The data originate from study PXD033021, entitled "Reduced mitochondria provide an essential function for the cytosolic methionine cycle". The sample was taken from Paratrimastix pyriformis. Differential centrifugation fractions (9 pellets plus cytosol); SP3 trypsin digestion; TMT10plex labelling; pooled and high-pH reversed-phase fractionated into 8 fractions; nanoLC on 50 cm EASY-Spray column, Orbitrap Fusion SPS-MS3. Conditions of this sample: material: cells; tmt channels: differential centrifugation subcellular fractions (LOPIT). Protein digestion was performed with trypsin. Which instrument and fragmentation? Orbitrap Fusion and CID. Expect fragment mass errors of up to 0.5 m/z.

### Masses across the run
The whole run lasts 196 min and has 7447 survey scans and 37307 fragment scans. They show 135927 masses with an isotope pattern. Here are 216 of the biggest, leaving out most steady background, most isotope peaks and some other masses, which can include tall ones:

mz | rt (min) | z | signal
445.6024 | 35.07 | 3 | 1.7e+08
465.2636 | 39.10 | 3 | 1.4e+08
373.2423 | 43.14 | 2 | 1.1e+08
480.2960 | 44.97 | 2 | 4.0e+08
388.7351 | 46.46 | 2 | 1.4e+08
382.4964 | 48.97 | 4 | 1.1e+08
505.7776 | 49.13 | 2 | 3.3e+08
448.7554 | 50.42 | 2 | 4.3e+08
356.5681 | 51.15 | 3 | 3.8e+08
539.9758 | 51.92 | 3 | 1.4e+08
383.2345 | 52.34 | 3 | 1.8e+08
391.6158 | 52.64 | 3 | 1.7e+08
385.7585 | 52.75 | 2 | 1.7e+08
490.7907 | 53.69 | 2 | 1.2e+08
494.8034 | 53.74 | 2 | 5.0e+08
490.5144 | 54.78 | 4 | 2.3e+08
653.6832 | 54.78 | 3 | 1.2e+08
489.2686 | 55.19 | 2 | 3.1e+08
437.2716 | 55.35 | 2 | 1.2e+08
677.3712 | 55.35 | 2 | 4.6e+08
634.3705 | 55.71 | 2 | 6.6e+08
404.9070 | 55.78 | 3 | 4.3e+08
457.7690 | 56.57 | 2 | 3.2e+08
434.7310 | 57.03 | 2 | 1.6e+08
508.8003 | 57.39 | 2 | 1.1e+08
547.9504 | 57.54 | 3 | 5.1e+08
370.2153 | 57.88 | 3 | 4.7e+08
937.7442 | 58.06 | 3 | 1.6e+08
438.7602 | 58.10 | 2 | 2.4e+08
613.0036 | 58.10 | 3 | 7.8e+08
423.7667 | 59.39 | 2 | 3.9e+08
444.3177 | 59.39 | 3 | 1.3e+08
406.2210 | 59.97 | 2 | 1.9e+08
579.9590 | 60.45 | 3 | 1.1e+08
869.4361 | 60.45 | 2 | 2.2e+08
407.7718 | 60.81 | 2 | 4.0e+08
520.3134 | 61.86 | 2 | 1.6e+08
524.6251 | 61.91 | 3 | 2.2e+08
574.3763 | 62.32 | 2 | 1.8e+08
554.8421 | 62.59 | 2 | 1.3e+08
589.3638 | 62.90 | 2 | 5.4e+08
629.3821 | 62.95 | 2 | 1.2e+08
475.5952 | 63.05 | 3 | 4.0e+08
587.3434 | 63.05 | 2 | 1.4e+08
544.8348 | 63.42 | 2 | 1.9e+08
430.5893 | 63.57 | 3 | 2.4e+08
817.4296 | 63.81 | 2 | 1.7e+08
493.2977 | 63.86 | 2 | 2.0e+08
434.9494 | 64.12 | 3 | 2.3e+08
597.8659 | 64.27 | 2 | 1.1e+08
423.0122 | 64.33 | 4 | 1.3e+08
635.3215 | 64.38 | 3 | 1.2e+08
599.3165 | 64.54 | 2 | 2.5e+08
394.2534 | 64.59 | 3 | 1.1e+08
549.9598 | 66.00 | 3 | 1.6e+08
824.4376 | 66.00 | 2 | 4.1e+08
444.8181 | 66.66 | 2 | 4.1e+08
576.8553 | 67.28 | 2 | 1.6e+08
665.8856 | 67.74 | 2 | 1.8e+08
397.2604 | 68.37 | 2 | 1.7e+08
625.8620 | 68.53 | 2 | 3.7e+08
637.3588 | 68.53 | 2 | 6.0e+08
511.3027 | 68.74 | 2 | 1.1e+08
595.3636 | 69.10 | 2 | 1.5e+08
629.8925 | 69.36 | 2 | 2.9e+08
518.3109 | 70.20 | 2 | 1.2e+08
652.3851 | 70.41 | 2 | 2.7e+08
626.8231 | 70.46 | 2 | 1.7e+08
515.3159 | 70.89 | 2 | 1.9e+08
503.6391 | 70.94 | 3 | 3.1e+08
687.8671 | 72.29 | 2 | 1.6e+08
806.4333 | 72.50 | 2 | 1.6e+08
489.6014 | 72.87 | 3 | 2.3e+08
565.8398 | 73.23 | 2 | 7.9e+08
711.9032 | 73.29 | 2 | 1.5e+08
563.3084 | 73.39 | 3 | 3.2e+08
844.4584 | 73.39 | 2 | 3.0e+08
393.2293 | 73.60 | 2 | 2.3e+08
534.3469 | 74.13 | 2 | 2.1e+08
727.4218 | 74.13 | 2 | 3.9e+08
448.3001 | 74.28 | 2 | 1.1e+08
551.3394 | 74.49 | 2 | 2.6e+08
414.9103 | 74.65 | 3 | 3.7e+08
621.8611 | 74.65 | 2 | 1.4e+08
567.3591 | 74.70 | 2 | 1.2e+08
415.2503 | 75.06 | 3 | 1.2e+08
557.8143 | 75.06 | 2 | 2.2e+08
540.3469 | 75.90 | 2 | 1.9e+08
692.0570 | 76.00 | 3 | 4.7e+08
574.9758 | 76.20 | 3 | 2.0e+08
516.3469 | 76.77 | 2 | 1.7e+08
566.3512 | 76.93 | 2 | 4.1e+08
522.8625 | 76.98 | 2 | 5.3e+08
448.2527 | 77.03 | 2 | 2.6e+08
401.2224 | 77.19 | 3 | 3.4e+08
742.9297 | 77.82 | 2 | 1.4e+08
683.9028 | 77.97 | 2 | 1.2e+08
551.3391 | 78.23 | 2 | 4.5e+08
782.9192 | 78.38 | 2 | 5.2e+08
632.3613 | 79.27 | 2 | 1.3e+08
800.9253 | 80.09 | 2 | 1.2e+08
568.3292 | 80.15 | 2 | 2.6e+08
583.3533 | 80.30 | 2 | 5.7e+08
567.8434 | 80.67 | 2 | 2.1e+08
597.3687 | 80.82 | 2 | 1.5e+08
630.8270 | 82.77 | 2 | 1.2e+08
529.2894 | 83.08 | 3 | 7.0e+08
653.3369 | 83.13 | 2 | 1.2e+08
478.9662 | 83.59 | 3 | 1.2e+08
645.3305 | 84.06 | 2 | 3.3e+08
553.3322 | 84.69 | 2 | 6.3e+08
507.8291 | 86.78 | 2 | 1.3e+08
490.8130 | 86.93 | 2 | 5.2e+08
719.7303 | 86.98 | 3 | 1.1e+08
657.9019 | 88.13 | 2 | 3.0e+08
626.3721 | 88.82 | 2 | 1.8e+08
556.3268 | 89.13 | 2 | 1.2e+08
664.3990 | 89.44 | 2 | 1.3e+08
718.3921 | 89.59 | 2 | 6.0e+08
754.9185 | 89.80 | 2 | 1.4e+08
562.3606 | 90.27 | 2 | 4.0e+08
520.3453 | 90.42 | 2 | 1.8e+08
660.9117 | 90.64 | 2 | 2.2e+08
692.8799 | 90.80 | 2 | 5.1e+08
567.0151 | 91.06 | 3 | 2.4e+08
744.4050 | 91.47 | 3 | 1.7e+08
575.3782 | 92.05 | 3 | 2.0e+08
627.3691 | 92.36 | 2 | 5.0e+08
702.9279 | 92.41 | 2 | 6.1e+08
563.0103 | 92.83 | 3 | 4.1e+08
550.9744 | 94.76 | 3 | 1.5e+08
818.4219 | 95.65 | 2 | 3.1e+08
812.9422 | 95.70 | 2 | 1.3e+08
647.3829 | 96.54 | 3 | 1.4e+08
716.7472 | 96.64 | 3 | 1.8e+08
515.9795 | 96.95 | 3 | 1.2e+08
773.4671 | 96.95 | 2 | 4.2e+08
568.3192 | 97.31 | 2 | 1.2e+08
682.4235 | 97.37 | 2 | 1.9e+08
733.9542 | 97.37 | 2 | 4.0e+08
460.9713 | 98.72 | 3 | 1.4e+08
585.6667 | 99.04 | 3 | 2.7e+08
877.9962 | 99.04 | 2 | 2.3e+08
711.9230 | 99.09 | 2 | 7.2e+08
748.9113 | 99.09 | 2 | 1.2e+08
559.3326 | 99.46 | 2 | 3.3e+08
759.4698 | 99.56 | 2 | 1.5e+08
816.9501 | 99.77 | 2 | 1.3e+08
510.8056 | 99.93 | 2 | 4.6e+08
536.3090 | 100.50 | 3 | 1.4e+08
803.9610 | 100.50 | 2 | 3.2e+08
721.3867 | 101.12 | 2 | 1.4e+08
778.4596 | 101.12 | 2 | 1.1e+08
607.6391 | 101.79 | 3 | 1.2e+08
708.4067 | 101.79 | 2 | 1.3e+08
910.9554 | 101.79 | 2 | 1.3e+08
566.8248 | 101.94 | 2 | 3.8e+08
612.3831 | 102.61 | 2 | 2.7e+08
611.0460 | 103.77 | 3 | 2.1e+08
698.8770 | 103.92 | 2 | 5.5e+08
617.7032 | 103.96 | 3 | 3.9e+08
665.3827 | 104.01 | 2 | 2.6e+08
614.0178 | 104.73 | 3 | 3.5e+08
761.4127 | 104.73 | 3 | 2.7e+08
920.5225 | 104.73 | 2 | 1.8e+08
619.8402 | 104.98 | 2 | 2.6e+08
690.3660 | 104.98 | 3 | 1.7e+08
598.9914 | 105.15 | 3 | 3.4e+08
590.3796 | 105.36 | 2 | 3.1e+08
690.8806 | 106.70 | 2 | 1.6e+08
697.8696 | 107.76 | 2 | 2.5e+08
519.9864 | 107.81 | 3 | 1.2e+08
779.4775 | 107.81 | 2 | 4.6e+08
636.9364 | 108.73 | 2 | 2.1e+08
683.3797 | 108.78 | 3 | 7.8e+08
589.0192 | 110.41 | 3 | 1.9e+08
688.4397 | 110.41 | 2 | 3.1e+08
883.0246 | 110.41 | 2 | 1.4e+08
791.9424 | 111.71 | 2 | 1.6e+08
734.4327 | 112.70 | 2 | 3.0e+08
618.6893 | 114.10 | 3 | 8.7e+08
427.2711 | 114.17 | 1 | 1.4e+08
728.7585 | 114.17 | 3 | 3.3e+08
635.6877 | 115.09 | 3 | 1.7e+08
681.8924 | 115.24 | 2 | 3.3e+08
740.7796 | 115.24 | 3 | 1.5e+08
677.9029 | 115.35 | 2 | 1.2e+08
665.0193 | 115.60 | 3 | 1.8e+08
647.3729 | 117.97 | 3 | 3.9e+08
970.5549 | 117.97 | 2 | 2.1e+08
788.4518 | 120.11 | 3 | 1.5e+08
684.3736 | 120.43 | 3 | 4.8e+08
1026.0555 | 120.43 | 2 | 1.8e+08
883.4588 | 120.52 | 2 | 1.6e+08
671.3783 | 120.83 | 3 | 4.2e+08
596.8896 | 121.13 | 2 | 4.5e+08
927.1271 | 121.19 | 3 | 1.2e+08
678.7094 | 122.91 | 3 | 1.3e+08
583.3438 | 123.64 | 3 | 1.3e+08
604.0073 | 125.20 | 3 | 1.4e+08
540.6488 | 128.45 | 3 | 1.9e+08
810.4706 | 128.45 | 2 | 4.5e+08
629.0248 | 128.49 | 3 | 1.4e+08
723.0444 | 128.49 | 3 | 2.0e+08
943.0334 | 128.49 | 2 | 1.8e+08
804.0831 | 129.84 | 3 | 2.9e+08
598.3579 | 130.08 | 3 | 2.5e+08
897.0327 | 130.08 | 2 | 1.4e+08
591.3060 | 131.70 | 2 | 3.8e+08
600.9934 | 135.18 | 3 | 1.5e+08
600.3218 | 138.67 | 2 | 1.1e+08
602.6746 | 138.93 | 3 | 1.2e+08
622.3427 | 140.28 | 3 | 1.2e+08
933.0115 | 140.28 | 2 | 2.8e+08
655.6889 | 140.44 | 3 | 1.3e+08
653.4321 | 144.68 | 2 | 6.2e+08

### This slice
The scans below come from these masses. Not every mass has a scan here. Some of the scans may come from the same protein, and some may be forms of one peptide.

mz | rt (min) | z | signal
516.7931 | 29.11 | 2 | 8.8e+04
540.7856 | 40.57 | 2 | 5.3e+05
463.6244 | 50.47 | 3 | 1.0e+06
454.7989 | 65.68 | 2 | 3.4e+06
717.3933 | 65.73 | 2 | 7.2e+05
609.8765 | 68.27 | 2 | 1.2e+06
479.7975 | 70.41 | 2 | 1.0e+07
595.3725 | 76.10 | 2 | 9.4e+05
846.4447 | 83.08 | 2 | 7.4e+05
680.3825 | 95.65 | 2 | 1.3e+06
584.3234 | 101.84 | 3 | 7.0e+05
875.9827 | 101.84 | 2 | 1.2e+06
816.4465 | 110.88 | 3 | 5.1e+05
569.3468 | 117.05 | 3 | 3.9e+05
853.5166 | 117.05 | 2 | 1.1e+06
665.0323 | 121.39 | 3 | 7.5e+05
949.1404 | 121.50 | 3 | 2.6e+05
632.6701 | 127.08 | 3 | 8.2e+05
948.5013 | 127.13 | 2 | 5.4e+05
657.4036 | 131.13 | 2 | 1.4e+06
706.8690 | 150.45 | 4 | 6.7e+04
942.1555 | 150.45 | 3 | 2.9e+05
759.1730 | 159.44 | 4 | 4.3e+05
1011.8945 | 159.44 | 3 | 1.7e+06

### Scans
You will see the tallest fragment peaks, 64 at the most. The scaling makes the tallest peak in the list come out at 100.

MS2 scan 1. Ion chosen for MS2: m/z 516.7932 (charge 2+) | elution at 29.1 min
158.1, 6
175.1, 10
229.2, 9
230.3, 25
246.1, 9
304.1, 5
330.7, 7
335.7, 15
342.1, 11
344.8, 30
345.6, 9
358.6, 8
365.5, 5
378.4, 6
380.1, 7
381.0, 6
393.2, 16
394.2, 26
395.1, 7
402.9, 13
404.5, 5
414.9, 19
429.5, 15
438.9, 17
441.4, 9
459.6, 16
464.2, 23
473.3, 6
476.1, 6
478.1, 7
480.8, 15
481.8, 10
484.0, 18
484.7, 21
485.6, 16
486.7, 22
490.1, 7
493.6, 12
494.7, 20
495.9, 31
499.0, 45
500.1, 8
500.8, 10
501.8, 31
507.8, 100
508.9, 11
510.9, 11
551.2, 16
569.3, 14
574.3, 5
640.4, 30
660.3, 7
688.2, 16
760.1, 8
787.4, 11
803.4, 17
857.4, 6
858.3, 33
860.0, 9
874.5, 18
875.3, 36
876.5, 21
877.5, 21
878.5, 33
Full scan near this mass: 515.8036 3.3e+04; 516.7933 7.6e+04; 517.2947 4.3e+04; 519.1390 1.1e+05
Peptide: [+229.1629]-YASHVAR, probability 0.95
Protein: Uncharacterized protein (PAPYR_1529, A0ABQ8UYL8)
Fragment matches:
y1-NH3: 158.1
y1: 175.1
y2: 246.1
b4++ or y3: 344.8
b1: 393.2
b2: 464.2
p-H2O++: 507.8
b3: 551.2
y5: 569.3
y6: 640.4
a4: 660.3
b4: 688.2
b5: 787.4
b6: 858.3

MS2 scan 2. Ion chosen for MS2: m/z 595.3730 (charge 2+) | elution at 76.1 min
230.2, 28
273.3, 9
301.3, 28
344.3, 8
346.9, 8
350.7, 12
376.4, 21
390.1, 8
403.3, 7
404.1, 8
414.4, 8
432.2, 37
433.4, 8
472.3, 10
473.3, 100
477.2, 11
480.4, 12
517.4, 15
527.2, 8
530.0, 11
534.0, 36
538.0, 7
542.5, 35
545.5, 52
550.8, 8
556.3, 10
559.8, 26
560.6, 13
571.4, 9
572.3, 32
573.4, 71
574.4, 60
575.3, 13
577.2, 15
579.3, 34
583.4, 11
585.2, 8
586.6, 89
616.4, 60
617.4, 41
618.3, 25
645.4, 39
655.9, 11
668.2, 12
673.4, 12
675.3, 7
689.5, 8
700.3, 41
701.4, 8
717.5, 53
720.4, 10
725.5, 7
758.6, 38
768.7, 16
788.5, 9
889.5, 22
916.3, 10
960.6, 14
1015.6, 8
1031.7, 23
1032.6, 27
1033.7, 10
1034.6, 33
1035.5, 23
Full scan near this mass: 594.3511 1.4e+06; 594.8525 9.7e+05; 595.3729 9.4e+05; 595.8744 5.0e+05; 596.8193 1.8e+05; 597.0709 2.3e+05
Peptide: [+229.1629]-AMLATPK[+229.1629], probability 0.99
Protein: Vacuolar protein sorting-associated protein vps13 (PAPYR_9287, A0ABQ8UCD0)
Fragment matches:
a1: 273.3
b1: 301.3
y1: 376.4
b2: 432.2
b2 iso1: 433.4
y2: 473.3
a3: 517.4
b3-H2O: 527.2
b3: 545.5
p-H2O++: 586.6
b4: 616.4
y4: 645.4
a5: 689.5
b5: 717.5
y5: 758.6
y6: 889.5

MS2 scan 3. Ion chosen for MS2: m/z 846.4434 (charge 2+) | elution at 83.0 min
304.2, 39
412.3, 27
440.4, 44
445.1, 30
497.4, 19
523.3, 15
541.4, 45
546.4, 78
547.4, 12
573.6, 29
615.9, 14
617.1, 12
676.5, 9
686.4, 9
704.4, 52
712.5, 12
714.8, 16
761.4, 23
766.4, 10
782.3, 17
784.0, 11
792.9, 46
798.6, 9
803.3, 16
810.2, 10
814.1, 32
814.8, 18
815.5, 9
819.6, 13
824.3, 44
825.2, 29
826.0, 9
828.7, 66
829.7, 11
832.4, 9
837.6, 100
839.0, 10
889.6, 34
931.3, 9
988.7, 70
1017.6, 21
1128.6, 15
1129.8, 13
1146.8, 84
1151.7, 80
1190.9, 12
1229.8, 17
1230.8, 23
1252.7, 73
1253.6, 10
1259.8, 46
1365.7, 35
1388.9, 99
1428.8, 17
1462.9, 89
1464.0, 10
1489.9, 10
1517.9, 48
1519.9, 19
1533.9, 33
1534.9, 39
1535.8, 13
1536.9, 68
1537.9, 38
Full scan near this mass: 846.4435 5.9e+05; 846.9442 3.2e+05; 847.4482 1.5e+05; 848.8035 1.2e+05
Peptide: [+229.1629]-PLTYGQQEIEER, probability 0.99
Protein: Vacuolar protein sorting-associated protein vps13 (PAPYR_9287, A0ABQ8UCD0)
Fragment matches:
y2: 304.2
a2: 412.3
b2: 440.4
b3-H2O: 523.3
b3: 541.4
y4: 546.4
y4 iso1: 547.4
a4: 676.5
b4-H2O: 686.4
b4: 704.4
b5: 761.4
y6: 803.3
p-H2O++: 837.6
b6: 889.6
y8: 988.7
b7: 1017.6
b8-H2O: 1128.6
b8-H2O iso1: 1129.8
b8: 1146.8
y9: 1151.7
y10: 1252.7
y10 iso1: 1253.6
b9: 1259.8
y11: 1365.7
b10: 1388.9
b11: 1517.9

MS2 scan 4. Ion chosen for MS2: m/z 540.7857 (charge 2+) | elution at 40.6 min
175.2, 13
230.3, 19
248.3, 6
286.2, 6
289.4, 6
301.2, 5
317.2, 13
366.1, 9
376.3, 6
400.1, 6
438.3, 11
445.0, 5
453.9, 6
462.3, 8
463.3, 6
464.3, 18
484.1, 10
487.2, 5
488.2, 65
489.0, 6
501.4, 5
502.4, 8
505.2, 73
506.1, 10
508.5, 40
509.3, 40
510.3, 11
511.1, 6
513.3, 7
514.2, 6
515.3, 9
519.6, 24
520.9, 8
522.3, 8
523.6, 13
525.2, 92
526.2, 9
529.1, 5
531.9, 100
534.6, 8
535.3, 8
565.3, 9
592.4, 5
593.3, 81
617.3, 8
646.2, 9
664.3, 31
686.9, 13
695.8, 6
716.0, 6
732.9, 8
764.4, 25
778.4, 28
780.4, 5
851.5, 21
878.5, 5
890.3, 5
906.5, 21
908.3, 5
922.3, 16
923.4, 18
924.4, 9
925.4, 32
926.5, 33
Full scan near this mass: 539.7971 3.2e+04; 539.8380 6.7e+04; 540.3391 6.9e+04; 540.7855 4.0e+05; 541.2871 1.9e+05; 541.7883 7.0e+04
Peptide: unassigned

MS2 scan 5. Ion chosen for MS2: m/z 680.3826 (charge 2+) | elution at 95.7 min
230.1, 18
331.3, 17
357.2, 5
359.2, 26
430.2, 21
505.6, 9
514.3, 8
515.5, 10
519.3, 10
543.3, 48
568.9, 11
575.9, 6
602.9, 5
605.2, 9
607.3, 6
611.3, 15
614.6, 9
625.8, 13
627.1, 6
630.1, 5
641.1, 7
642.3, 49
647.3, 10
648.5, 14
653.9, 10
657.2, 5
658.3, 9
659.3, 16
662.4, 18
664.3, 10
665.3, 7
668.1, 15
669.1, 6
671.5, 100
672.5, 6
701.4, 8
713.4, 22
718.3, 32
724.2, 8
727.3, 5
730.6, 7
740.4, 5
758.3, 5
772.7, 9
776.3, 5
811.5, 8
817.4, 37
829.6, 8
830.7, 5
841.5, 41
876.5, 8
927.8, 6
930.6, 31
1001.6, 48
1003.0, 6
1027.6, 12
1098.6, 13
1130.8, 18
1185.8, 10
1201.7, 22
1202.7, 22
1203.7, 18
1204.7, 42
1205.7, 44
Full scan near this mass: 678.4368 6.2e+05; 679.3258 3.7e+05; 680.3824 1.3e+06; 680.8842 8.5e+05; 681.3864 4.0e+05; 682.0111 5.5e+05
Peptide: [+229.1629]-EALVAQWASR, probability 0.99
Protein: Cell envelope integrity protein TolA (PAPYR_3862, A0ABQ8US02)
Fragment matches:
a1: 331.3
b1: 359.2
b2: 430.2
y4: 519.3
b3: 543.3
b4: 642.3
y5: 647.3
p-H2O++: 671.5
y6-NH3: 701.4
b5: 713.4
y6: 718.3
y7: 817.4
b6: 841.5
y8: 930.6
y9: 1001.6
b7: 1027.6
b8: 1098.6
b9: 1185.8

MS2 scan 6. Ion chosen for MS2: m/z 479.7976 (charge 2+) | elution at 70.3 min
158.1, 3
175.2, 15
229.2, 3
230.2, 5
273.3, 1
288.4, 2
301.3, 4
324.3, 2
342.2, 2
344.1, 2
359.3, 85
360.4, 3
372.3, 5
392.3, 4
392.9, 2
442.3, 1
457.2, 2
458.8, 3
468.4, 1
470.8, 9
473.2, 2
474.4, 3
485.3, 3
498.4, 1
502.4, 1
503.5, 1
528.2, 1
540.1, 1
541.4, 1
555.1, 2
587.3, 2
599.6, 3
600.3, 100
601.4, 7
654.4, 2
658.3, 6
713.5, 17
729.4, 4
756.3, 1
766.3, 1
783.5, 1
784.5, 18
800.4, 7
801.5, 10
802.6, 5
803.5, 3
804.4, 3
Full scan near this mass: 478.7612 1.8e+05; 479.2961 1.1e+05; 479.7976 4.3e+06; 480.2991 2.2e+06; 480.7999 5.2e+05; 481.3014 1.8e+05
Peptide: [+229.1629]-AALDLAR, probability 0.95
Protein: Protein kinase domain-containing protein (PAPYR_12058, A0ABQ8U2J3)
Fragment matches:
y1-NH3: 158.1
y1: 175.2
y2-NH3: 229.2
b1: 301.3
y3-NH3: 342.2
y3: 359.3
y3 iso1: 360.4
b2: 372.3
p-H2O++: 470.8
y4: 474.4
b3: 485.3
y5: 587.3
b4: 600.3
b4 iso1: 601.4
y6: 658.3
b5: 713.5
b6: 784.5

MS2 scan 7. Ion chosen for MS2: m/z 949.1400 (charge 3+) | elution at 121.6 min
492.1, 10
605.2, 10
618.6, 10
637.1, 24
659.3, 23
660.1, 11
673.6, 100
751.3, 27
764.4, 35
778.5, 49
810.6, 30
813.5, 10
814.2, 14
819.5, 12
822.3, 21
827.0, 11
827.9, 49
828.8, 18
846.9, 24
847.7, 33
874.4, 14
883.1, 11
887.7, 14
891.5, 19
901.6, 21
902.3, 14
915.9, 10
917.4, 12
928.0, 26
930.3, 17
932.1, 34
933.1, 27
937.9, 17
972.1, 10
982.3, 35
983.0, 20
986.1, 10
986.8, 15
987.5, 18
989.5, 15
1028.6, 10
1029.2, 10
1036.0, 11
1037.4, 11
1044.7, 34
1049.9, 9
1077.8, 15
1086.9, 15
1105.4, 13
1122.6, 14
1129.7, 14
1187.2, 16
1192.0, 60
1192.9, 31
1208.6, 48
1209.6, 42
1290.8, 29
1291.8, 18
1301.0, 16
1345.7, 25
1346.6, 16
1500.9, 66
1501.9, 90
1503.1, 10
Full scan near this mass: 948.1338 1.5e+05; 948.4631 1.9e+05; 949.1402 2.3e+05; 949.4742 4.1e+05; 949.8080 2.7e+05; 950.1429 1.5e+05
Peptide: [+229.1629]-YEDNAC[+57.0215]PEHPIVFGLTVAEVEAR, probability 0.99
Protein: Vacuolar protein sorting-associated protein vps13 (PAPYR_9287, A0ABQ8UCD0)
Fragment matches:
b9++: 673.6
b4 or y14++: 751.3
b11++: 778.5
b5: 822.3
b12++: 827.9
y8: 874.4
b13++: 901.6
b14++: 930.3
b6: 982.3
b15++: 986.8
y9: 987.5
b16++: 1037.4
y10: 1044.7
b17-H2O++: 1077.8
b17++: 1086.9
y20++: 1105.4
y11: 1192.0
y11 iso1: 1192.9
b8: 1208.6
b8 iso1: 1209.6
y12: 1290.8
y12 iso1: 1291.8
b21++: 1301.0
b9: 1345.7
b9 iso1: 1346.6
y14: 1500.9

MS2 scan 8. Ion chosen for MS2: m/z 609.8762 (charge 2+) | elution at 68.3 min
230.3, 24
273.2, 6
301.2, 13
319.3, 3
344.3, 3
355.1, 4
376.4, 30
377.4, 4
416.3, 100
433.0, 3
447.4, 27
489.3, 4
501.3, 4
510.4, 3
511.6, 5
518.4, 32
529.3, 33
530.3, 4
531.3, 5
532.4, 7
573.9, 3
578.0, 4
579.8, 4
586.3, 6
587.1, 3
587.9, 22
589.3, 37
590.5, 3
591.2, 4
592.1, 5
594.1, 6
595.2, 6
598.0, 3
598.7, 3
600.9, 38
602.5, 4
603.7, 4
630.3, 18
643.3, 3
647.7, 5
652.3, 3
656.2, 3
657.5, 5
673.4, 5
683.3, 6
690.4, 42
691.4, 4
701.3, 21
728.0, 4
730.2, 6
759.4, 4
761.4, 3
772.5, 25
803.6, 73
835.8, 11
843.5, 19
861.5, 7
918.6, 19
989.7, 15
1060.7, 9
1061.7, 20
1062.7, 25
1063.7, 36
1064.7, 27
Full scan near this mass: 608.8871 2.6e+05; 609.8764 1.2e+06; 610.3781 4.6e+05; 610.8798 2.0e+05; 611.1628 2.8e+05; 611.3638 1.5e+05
Peptide: [+229.1629]-ADITAAAK[+229.1629], probability 0.99
Protein: Uncharacterized protein (PAPYR_1529, A0ABQ8UYL8)
Fragment matches:
a1: 273.2
b1: 301.2
y1: 376.4
y1 iso1: 377.4
b2: 416.3
y2: 447.4
y3: 518.4
b3: 529.3
b3 iso1: 530.3
y4: 589.3
y4 iso1: 590.5
p-H2O++: 600.9
b4: 630.3
b5-H2O: 683.3
y5: 690.4
y5 iso1: 691.4
b6: 772.5
y6: 803.6
b7: 843.5
y7: 918.6

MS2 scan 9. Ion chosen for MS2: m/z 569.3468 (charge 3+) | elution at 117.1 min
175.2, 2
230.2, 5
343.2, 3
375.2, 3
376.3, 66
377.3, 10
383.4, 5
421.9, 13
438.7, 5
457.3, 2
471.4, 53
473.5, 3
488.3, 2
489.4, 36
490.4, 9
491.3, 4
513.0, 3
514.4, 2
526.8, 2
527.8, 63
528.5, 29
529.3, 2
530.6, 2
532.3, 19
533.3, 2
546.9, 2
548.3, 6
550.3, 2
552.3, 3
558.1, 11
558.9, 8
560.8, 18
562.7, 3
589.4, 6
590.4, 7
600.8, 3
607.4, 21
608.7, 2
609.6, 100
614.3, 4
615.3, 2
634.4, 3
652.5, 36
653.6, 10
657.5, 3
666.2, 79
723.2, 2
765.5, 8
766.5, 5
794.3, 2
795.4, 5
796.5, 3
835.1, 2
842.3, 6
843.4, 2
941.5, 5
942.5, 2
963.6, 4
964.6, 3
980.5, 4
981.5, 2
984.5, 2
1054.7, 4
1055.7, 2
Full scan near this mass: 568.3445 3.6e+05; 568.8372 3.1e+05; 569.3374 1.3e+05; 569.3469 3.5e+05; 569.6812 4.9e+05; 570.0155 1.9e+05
Peptide: [+229.1629]-GINAQEVLYLK[+229.1629], probability 0.99
Protein: Vacuolar protein sorting-associated protein vps13 (PAPYR_9287, A0ABQ8UCD0)
Fragment matches:
y1: 376.3
y1 iso1: 377.3
b6++: 421.9
b7++: 471.4
y2: 489.4
y2 iso1: 490.4
b3: 514.4
b8++: 527.8
b9++: 609.6
y3-H2O: 634.4
y3: 652.5
y3 iso1: 653.6
b10++: 666.2
y4: 765.5
b7: 941.5
b7 iso1: 942.5
b8: 1054.7
b8 iso1: 1055.7

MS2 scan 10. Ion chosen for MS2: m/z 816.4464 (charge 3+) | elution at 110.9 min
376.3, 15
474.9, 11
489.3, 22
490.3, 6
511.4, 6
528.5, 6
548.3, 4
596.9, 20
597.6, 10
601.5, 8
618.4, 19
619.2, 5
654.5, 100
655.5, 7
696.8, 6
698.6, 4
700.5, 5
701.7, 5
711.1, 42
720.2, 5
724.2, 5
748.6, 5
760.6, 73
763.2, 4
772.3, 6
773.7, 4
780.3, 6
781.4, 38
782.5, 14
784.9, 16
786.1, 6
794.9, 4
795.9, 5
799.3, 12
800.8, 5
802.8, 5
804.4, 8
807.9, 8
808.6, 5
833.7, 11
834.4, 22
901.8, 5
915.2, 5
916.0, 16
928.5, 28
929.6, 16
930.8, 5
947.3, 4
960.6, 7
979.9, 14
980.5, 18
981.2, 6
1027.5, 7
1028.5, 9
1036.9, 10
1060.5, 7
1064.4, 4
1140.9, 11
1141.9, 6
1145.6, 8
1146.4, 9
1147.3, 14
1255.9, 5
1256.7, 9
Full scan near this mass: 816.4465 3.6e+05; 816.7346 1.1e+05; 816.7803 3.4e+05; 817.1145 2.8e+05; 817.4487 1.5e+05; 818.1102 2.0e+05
Peptide: [+229.1629]-AARPPPEEDDIVFYELK[+229.1629], probability 0.99
Protein: Uncharacterized protein (PAPYR_1529, A0ABQ8UYL8)
Fragment matches:
y1: 376.3
b7++: 474.9
y2: 489.3
y2 iso1: 490.3
b3-NH3: 511.4
b9++: 596.9
y3: 618.4
y3 iso1: 619.2
b10++: 654.5
b11++: 711.1
b12++: 760.6
y4: 781.4
y4 iso1: 782.5
b13++: 833.7
y5: 928.5
y5 iso1: 929.6
y14++: 960.6
b15++: 979.9
b16++: 1036.9
b8-NH3: 1060.5
y7: 1140.9
y7 iso1: 1141.9

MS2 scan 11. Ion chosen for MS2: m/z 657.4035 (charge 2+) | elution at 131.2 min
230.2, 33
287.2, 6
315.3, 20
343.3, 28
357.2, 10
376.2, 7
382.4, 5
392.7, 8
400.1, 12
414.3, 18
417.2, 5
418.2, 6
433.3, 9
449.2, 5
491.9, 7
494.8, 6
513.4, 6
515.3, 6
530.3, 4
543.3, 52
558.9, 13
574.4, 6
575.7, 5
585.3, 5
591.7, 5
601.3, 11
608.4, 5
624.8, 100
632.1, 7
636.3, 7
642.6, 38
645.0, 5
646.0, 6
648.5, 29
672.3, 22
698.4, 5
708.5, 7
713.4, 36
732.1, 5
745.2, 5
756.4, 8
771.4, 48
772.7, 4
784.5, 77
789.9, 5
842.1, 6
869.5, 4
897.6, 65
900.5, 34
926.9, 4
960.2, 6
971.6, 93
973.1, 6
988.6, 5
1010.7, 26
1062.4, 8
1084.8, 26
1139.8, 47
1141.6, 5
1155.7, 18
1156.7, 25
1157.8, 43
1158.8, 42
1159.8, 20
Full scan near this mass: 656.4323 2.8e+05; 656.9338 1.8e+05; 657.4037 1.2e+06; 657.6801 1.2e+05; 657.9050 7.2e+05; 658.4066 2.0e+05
Peptide: [+229.1629]-LAEVAAILER, probability 0.99
Protein: Uncharacterized protein (PAPYR_1529, A0ABQ8UYL8)
Fragment matches:
y2-NH3: 287.2
a1: 315.3
b1: 343.3
b2: 414.3
y3: 417.2
y4-NH3: 513.4
a3: 515.3
y4: 530.3
b3: 543.3
y5: 601.3
b4: 642.6
p-H2O++: 648.5
y6: 672.3
b5: 713.4
y7: 771.4
b6: 784.5
b7: 897.6
y8: 900.5
y9: 971.6
b8: 1010.7
b9: 1139.8

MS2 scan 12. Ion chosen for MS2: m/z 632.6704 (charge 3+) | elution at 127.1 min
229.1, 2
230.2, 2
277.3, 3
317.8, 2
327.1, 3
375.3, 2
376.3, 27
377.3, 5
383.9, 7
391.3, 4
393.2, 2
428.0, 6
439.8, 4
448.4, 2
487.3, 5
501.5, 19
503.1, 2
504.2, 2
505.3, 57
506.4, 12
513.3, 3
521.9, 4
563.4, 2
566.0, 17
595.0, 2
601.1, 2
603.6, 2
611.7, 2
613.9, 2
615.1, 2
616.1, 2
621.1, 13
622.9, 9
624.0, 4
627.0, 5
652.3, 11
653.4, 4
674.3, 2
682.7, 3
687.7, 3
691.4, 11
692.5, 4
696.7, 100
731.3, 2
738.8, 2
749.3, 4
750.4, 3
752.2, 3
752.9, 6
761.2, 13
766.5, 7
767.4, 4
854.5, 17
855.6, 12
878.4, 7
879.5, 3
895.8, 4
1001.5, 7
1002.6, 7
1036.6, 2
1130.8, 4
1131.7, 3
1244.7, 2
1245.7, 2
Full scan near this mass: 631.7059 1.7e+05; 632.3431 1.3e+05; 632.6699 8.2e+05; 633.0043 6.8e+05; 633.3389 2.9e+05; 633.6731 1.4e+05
Peptide: [+229.1629]-YLGQYFENFEK[+229.1629], probability 0.99
Protein: Vacuolar protein sorting-associated protein vps13 (PAPYR_9287, A0ABQ8UCD0)
Fragment matches:
y1: 376.3
y1 iso1: 377.3
y4++: 383.9
b1: 393.2
b5++: 428.0
y5++: 448.4
y2-H2O: 487.3
b6++: 501.5
y2: 505.3
y6++: 521.9
b3: 563.4
b7++: 566.0
b8++: 622.9
y3: 652.3
y3 iso1: 653.4
b4: 691.4
b4 iso1: 692.5
b9++: 696.7
b10++: 761.2
y4: 766.5
y4 iso1: 767.4
b5: 854.5
y5-NH3: 878.4
y5-NH3 iso1: 879.5
b6: 1001.5
b8: 1244.7

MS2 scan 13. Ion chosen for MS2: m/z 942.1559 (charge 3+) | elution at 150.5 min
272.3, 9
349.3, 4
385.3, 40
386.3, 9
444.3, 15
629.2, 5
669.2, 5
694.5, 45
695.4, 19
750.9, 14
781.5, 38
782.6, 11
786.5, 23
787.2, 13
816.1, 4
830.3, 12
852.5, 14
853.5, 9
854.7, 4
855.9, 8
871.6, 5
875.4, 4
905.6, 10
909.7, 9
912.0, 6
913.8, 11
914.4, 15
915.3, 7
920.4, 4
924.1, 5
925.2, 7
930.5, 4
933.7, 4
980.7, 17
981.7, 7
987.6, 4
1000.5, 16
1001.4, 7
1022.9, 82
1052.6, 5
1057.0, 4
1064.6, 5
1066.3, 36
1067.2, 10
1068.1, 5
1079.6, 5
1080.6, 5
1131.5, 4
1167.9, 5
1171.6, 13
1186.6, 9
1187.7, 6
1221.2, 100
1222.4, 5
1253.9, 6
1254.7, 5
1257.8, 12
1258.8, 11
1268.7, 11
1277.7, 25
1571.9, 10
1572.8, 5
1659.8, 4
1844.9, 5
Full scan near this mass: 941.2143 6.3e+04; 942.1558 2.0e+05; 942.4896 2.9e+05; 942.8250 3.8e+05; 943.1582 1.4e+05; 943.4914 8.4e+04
Peptide: [+229.1629]-DVPQMAEWAGDAASSVQASPLVLPR, probability 0.99
Protein: Vacuolar protein sorting-associated protein vps13 (PAPYR_9287, A0ABQ8UCD0)
Fragment matches:
y2: 272.3
y3: 385.3
y3 iso1: 386.3
b2: 444.3
b4: 669.2
y6: 694.5
y6 iso1: 695.4
b12++: 750.9
y7: 781.5
y7 iso1: 782.6
b13++: 786.5
b14++: 830.3
y8: 852.5
b6: 871.6
b16-H2O++ or b16-NH3++: 914.4
y9: 980.7
y9 iso1: 981.7
b7: 1000.5
b7 iso1: 1001.4
b18++: 1022.9
b19-H2O++: 1057.0
b19++: 1066.3
y10: 1079.6
b8: 1186.6
b8 iso1: 1187.7
y12: 1253.9
y12 iso1: 1254.7
b9: 1257.8
b9 iso1: 1258.8
b13: 1571.9
b13 iso1: 1572.8
b16: 1844.9

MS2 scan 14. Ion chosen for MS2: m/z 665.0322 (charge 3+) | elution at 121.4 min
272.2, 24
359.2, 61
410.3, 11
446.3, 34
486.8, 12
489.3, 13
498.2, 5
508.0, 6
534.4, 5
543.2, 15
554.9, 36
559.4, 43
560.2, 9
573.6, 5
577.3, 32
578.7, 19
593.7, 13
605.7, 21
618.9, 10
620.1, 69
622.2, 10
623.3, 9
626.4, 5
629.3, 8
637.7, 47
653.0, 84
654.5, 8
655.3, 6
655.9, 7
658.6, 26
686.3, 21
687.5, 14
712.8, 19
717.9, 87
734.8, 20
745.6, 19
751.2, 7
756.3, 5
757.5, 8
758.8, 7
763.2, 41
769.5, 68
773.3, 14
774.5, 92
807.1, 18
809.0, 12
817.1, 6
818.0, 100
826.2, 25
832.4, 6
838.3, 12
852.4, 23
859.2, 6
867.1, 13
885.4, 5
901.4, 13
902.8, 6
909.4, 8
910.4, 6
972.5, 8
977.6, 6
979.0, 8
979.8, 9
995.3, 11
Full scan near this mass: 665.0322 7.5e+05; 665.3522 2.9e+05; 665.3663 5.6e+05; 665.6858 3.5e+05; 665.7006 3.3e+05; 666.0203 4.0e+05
Peptide: [+229.1629]-EPSTTSYLQVVLSSPR, probability 0.99
Protein: Vacuolar protein sorting-associated protein vps13 (PAPYR_9287, A0ABQ8UCD0)
Fragment matches:
y2: 272.2
y3: 359.2
y4: 446.3
b3: 543.2
b8++: 554.9
y5: 559.4
y5 iso1: 560.2
b9++: 618.9
b4-H2O: 626.4
y6: 658.6
b11++: 717.9
y7: 757.5
y14++: 769.5
b12++: 774.5
b13-H2O++ or y15-H2O++: 809.0
y15++ or b13++: 818.0
b6: 832.4
b14-H2O++: 852.4
b7-H2O: 977.6

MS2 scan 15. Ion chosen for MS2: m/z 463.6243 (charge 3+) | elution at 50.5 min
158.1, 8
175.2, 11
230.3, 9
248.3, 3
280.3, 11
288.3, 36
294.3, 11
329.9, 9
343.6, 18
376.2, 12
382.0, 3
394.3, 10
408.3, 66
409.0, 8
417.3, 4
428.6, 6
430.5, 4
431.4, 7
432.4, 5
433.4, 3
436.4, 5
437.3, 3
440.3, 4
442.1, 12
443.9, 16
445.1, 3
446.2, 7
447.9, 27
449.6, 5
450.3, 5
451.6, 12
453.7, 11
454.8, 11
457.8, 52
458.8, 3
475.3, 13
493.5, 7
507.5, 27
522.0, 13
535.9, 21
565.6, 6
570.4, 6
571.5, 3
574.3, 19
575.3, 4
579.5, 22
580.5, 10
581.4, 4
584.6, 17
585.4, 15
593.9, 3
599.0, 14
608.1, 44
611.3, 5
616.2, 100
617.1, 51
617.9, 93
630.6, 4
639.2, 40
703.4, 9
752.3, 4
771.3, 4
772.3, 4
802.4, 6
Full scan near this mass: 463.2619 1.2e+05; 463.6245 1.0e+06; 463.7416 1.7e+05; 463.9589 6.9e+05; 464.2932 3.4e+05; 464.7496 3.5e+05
Peptide: [+229.1629]-K[+229.1629]VEVVGSGR, probability 0.95
Protein: DNA alkylation repair enzyme superfamily (PAPYR_13463, A0ABQ8U3Q4)
Fragment matches:
y1-NH3: 158.1
y1: 175.2
b1++: 294.3
y4: 376.2
b3++: 408.3
y5: 475.3
b5++: 507.5
b6++: 535.9
y6: 574.3
y6 iso1: 575.3
b7++: 579.5
b8-H2O++: 599.0
b8++: 608.1
y7: 703.4
y8: 802.4

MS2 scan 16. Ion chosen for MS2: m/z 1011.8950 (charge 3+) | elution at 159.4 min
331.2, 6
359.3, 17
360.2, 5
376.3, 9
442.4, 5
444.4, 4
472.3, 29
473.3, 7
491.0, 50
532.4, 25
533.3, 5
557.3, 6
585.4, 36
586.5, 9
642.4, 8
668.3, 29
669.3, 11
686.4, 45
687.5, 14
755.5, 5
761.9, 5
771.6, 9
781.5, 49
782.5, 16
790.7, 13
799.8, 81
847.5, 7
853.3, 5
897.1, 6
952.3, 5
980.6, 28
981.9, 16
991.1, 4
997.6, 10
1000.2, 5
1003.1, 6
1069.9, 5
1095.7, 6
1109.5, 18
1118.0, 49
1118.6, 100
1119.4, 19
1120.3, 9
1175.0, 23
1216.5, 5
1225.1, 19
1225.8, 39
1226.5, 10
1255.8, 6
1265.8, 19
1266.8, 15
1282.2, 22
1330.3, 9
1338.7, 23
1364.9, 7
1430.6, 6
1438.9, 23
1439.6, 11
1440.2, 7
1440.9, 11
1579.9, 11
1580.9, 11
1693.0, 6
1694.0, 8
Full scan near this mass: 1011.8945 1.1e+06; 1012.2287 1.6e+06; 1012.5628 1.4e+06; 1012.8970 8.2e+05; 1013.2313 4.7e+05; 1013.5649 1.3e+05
Peptide: [+229.1629]-ELITIPDGSSVLGGTVGLDWFDRK[+229.1629], probability 0.99
Protein: AB-hydrolase YheT (PAPYR_4699, A0ABQ8UM90)
Fragment matches:
a1: 331.2
b1: 359.3
b1 iso1: 360.2
y1: 376.3
a2: 444.4
b2: 472.3
b2 iso1: 473.3
y5++: 491.0
y2: 532.4
y2 iso1: 533.3
a3: 557.3
b3: 585.4
b3 iso1: 586.5
b4: 686.4
b4 iso1: 687.5
y11++: 761.9
a5: 771.6
b5-H2O or y12-H2O++: 781.5
y12++: 790.7
y13++: 847.5
y5: 980.6
y17-H2O++: 1003.1
y18++: 1069.9
y6: 1095.7
y19++: 1118.0
y20++: 1175.0
y21++: 1225.1
y8: 1265.8
y8 iso1: 1266.8
y23++: 1338.7
y9: 1364.9
y12: 1579.9
y12 iso1: 1580.9
y13: 1693.0

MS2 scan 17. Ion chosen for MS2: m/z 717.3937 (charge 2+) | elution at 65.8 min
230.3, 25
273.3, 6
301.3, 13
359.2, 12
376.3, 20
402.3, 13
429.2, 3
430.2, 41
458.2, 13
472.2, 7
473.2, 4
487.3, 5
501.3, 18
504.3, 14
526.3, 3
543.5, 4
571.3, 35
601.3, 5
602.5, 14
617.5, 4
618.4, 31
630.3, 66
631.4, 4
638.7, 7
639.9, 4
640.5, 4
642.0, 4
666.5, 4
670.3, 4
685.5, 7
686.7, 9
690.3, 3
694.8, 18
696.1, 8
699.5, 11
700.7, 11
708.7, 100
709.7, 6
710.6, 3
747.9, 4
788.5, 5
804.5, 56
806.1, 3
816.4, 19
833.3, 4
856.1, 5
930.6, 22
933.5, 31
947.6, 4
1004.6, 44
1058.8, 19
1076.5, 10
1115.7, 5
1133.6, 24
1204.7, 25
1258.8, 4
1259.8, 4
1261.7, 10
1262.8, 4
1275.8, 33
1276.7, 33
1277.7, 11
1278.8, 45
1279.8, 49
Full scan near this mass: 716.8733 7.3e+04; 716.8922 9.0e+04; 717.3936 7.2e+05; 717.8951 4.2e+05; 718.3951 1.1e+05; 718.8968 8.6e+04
Peptide: [+229.1629]-AEAEWNQK[+229.1629], probability 0.99
Protein: Vacuolar protein sorting-associated protein vps13 (PAPYR_9287, A0ABQ8UCD0)
Fragment matches:
a1: 273.3
b1: 301.3
y1-NH3: 359.2
y1: 376.3
a2: 402.3
b2: 430.2
y2-NH3: 487.3
b3: 501.3
y2: 504.3
y3-NH3: 601.3
y3: 618.4
b4: 630.3
b4 iso1: 631.4
p-H2O++: 708.7
a5: 788.5
y4: 804.5
b5: 816.4
b6: 930.6
y5: 933.5
y6: 1004.6
y7-H2O: 1115.7
y7: 1133.6

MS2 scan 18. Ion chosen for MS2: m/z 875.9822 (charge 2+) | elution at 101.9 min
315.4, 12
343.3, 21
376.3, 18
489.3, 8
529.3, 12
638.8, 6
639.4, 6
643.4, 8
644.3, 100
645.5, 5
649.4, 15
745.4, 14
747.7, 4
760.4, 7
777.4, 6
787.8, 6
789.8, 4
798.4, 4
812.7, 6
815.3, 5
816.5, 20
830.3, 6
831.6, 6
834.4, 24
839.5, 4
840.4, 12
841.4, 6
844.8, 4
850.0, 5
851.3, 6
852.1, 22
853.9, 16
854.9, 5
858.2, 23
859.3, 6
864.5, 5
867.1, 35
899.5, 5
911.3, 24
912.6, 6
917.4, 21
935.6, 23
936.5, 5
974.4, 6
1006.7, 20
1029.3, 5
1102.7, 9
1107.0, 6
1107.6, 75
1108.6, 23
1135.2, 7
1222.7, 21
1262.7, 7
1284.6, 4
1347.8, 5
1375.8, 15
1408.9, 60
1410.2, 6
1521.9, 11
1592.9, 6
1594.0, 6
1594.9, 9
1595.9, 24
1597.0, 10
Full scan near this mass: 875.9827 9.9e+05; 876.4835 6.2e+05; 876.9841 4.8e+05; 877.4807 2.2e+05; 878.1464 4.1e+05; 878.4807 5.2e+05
Peptide: [+229.1629]-IWDTATGQC[+57.0215]IK[+229.1629], probability 0.99
Protein: WDR5-like beta-propeller domain-containing protein (PAPYR_7783, A0ABQ8UG56)
Fragment matches:
a1: 315.4
b1: 343.3
y1: 376.3
y2: 489.3
b2: 529.3
b3: 644.3
b3 iso1: 645.5
y3: 649.4
b4: 745.4
y4-NH3: 760.4
y4: 777.4
b5-H2O: 798.4
b5: 816.5
y5: 834.4
p-H2O++: 867.1
b6-H2O: 899.5
b6: 917.4
y6: 935.6
y6 iso1: 936.5
b7: 974.4
y7: 1006.7
b8: 1102.7
y8: 1107.6
y8 iso1: 1108.6
y9: 1222.7
b9: 1262.7
a10: 1347.8
b10: 1375.8
y10: 1408.9

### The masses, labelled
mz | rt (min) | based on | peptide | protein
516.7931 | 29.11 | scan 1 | [+229.1629]-YASHVAR | Uncharacterized protein (A0ABQ8UYL8)
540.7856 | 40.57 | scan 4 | not assigned | -
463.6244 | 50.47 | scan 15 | [+229.1629]-K[+229.1629]VEVVGSGR | DNA alkylation repair enzyme superfamily (A0ABQ8U3Q4)
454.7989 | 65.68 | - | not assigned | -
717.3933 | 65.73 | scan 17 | [+229.1629]-AEAEWNQK[+229.1629] | Vacuolar protein sorting-associated protein vps13 (A0ABQ8UCD0)
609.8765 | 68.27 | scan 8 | [+229.1629]-ADITAAAK[+229.1629] | Uncharacterized protein (A0ABQ8UYL8)
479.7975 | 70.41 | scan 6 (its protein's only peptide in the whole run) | [+229.1629]-AALDLAR | Protein kinase domain-containing protein (A0ABQ8U2J3) (rests on one peptide)
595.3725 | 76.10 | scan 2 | [+229.1629]-AMLATPK[+229.1629] | Vacuolar protein sorting-associated protein vps13 (A0ABQ8UCD0)
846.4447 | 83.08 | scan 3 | [+229.1629]-PLTYGQQEIEER | Vacuolar protein sorting-associated protein vps13 (A0ABQ8UCD0)
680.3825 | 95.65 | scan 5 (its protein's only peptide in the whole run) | [+229.1629]-EALVAQWASR | Cell envelope integrity protein TolA (A0ABQ8US02) (rests on one peptide)
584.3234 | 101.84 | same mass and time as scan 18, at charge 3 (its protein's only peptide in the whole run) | [+229.1629]-IWDTATGQC[+57.0215]IK[+229.1629] | WDR5-like beta-propeller domain-containing protein (A0ABQ8UG56) (rests on one peptide)
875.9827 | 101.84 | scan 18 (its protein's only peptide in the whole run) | [+229.1629]-IWDTATGQC[+57.0215]IK[+229.1629] | WDR5-like beta-propeller domain-containing protein (A0ABQ8UG56) (rests on one peptide)
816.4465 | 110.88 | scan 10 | [+229.1629]-AARPPPEEDDIVFYELK[+229.1629] | Uncharacterized protein (A0ABQ8UYL8)
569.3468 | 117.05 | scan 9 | [+229.1629]-GINAQEVLYLK[+229.1629] | Vacuolar protein sorting-associated protein vps13 (A0ABQ8UCD0)
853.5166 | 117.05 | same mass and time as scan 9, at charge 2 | [+229.1629]-GINAQEVLYLK[+229.1629] | Vacuolar protein sorting-associated protein vps13 (A0ABQ8UCD0)
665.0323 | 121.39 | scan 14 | [+229.1629]-EPSTTSYLQVVLSSPR | Vacuolar protein sorting-associated protein vps13 (A0ABQ8UCD0)
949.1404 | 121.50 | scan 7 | [+229.1629]-YEDNAC[+57.0215]PEHPIVFGLTVAEVEAR | Vacuolar protein sorting-associated protein vps13 (A0ABQ8UCD0)
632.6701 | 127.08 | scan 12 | [+229.1629]-YLGQYFENFEK[+229.1629] | Vacuolar protein sorting-associated protein vps13 (A0ABQ8UCD0)
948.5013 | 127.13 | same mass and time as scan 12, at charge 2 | [+229.1629]-YLGQYFENFEK[+229.1629] | Vacuolar protein sorting-associated protein vps13 (A0ABQ8UCD0)
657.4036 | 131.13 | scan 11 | [+229.1629]-LAEVAAILER | Uncharacterized protein (A0ABQ8UYL8)
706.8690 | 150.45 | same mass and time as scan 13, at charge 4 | [+229.1629]-DVPQMAEWAGDAASSVQASPLVLPR | Vacuolar protein sorting-associated protein vps13 (A0ABQ8UCD0)
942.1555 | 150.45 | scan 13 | [+229.1629]-DVPQMAEWAGDAASSVQASPLVLPR | Vacuolar protein sorting-associated protein vps13 (A0ABQ8UCD0)
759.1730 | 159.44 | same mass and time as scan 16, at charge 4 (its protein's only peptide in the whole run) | [+229.1629]-ELITIPDGSSVLGGTVGLDWFDRK[+229.1629] | AB-hydrolase YheT (A0ABQ8UM90) (rests on one peptide)
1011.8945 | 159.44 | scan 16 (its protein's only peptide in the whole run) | [+229.1629]-ELITIPDGSSVLGGTVGLDWFDRK[+229.1629] | AB-hydrolase YheT (A0ABQ8UM90) (rests on one peptide)

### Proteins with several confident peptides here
- Scans 1, 8, 10 and 11: 4 peptides of Uncharacterized protein (PAPYR_1529, A0ABQ8UYL8). These scans cover residues 109-125, 199-208, 416-422 and 470-477 of its 499 residues.
- Scans 2, 3, 7, 9, 12, 13, 14 and 17: 8 peptides of Vacuolar protein sorting-associated protein vps13 (PAPYR_9287, A0ABQ8UCD0). These scans cover residues 13-23, 92-103, 167-189, 436-443, 932-938, 1292-1316, 1990-2005 and 2042-2052 of its 2165 residues.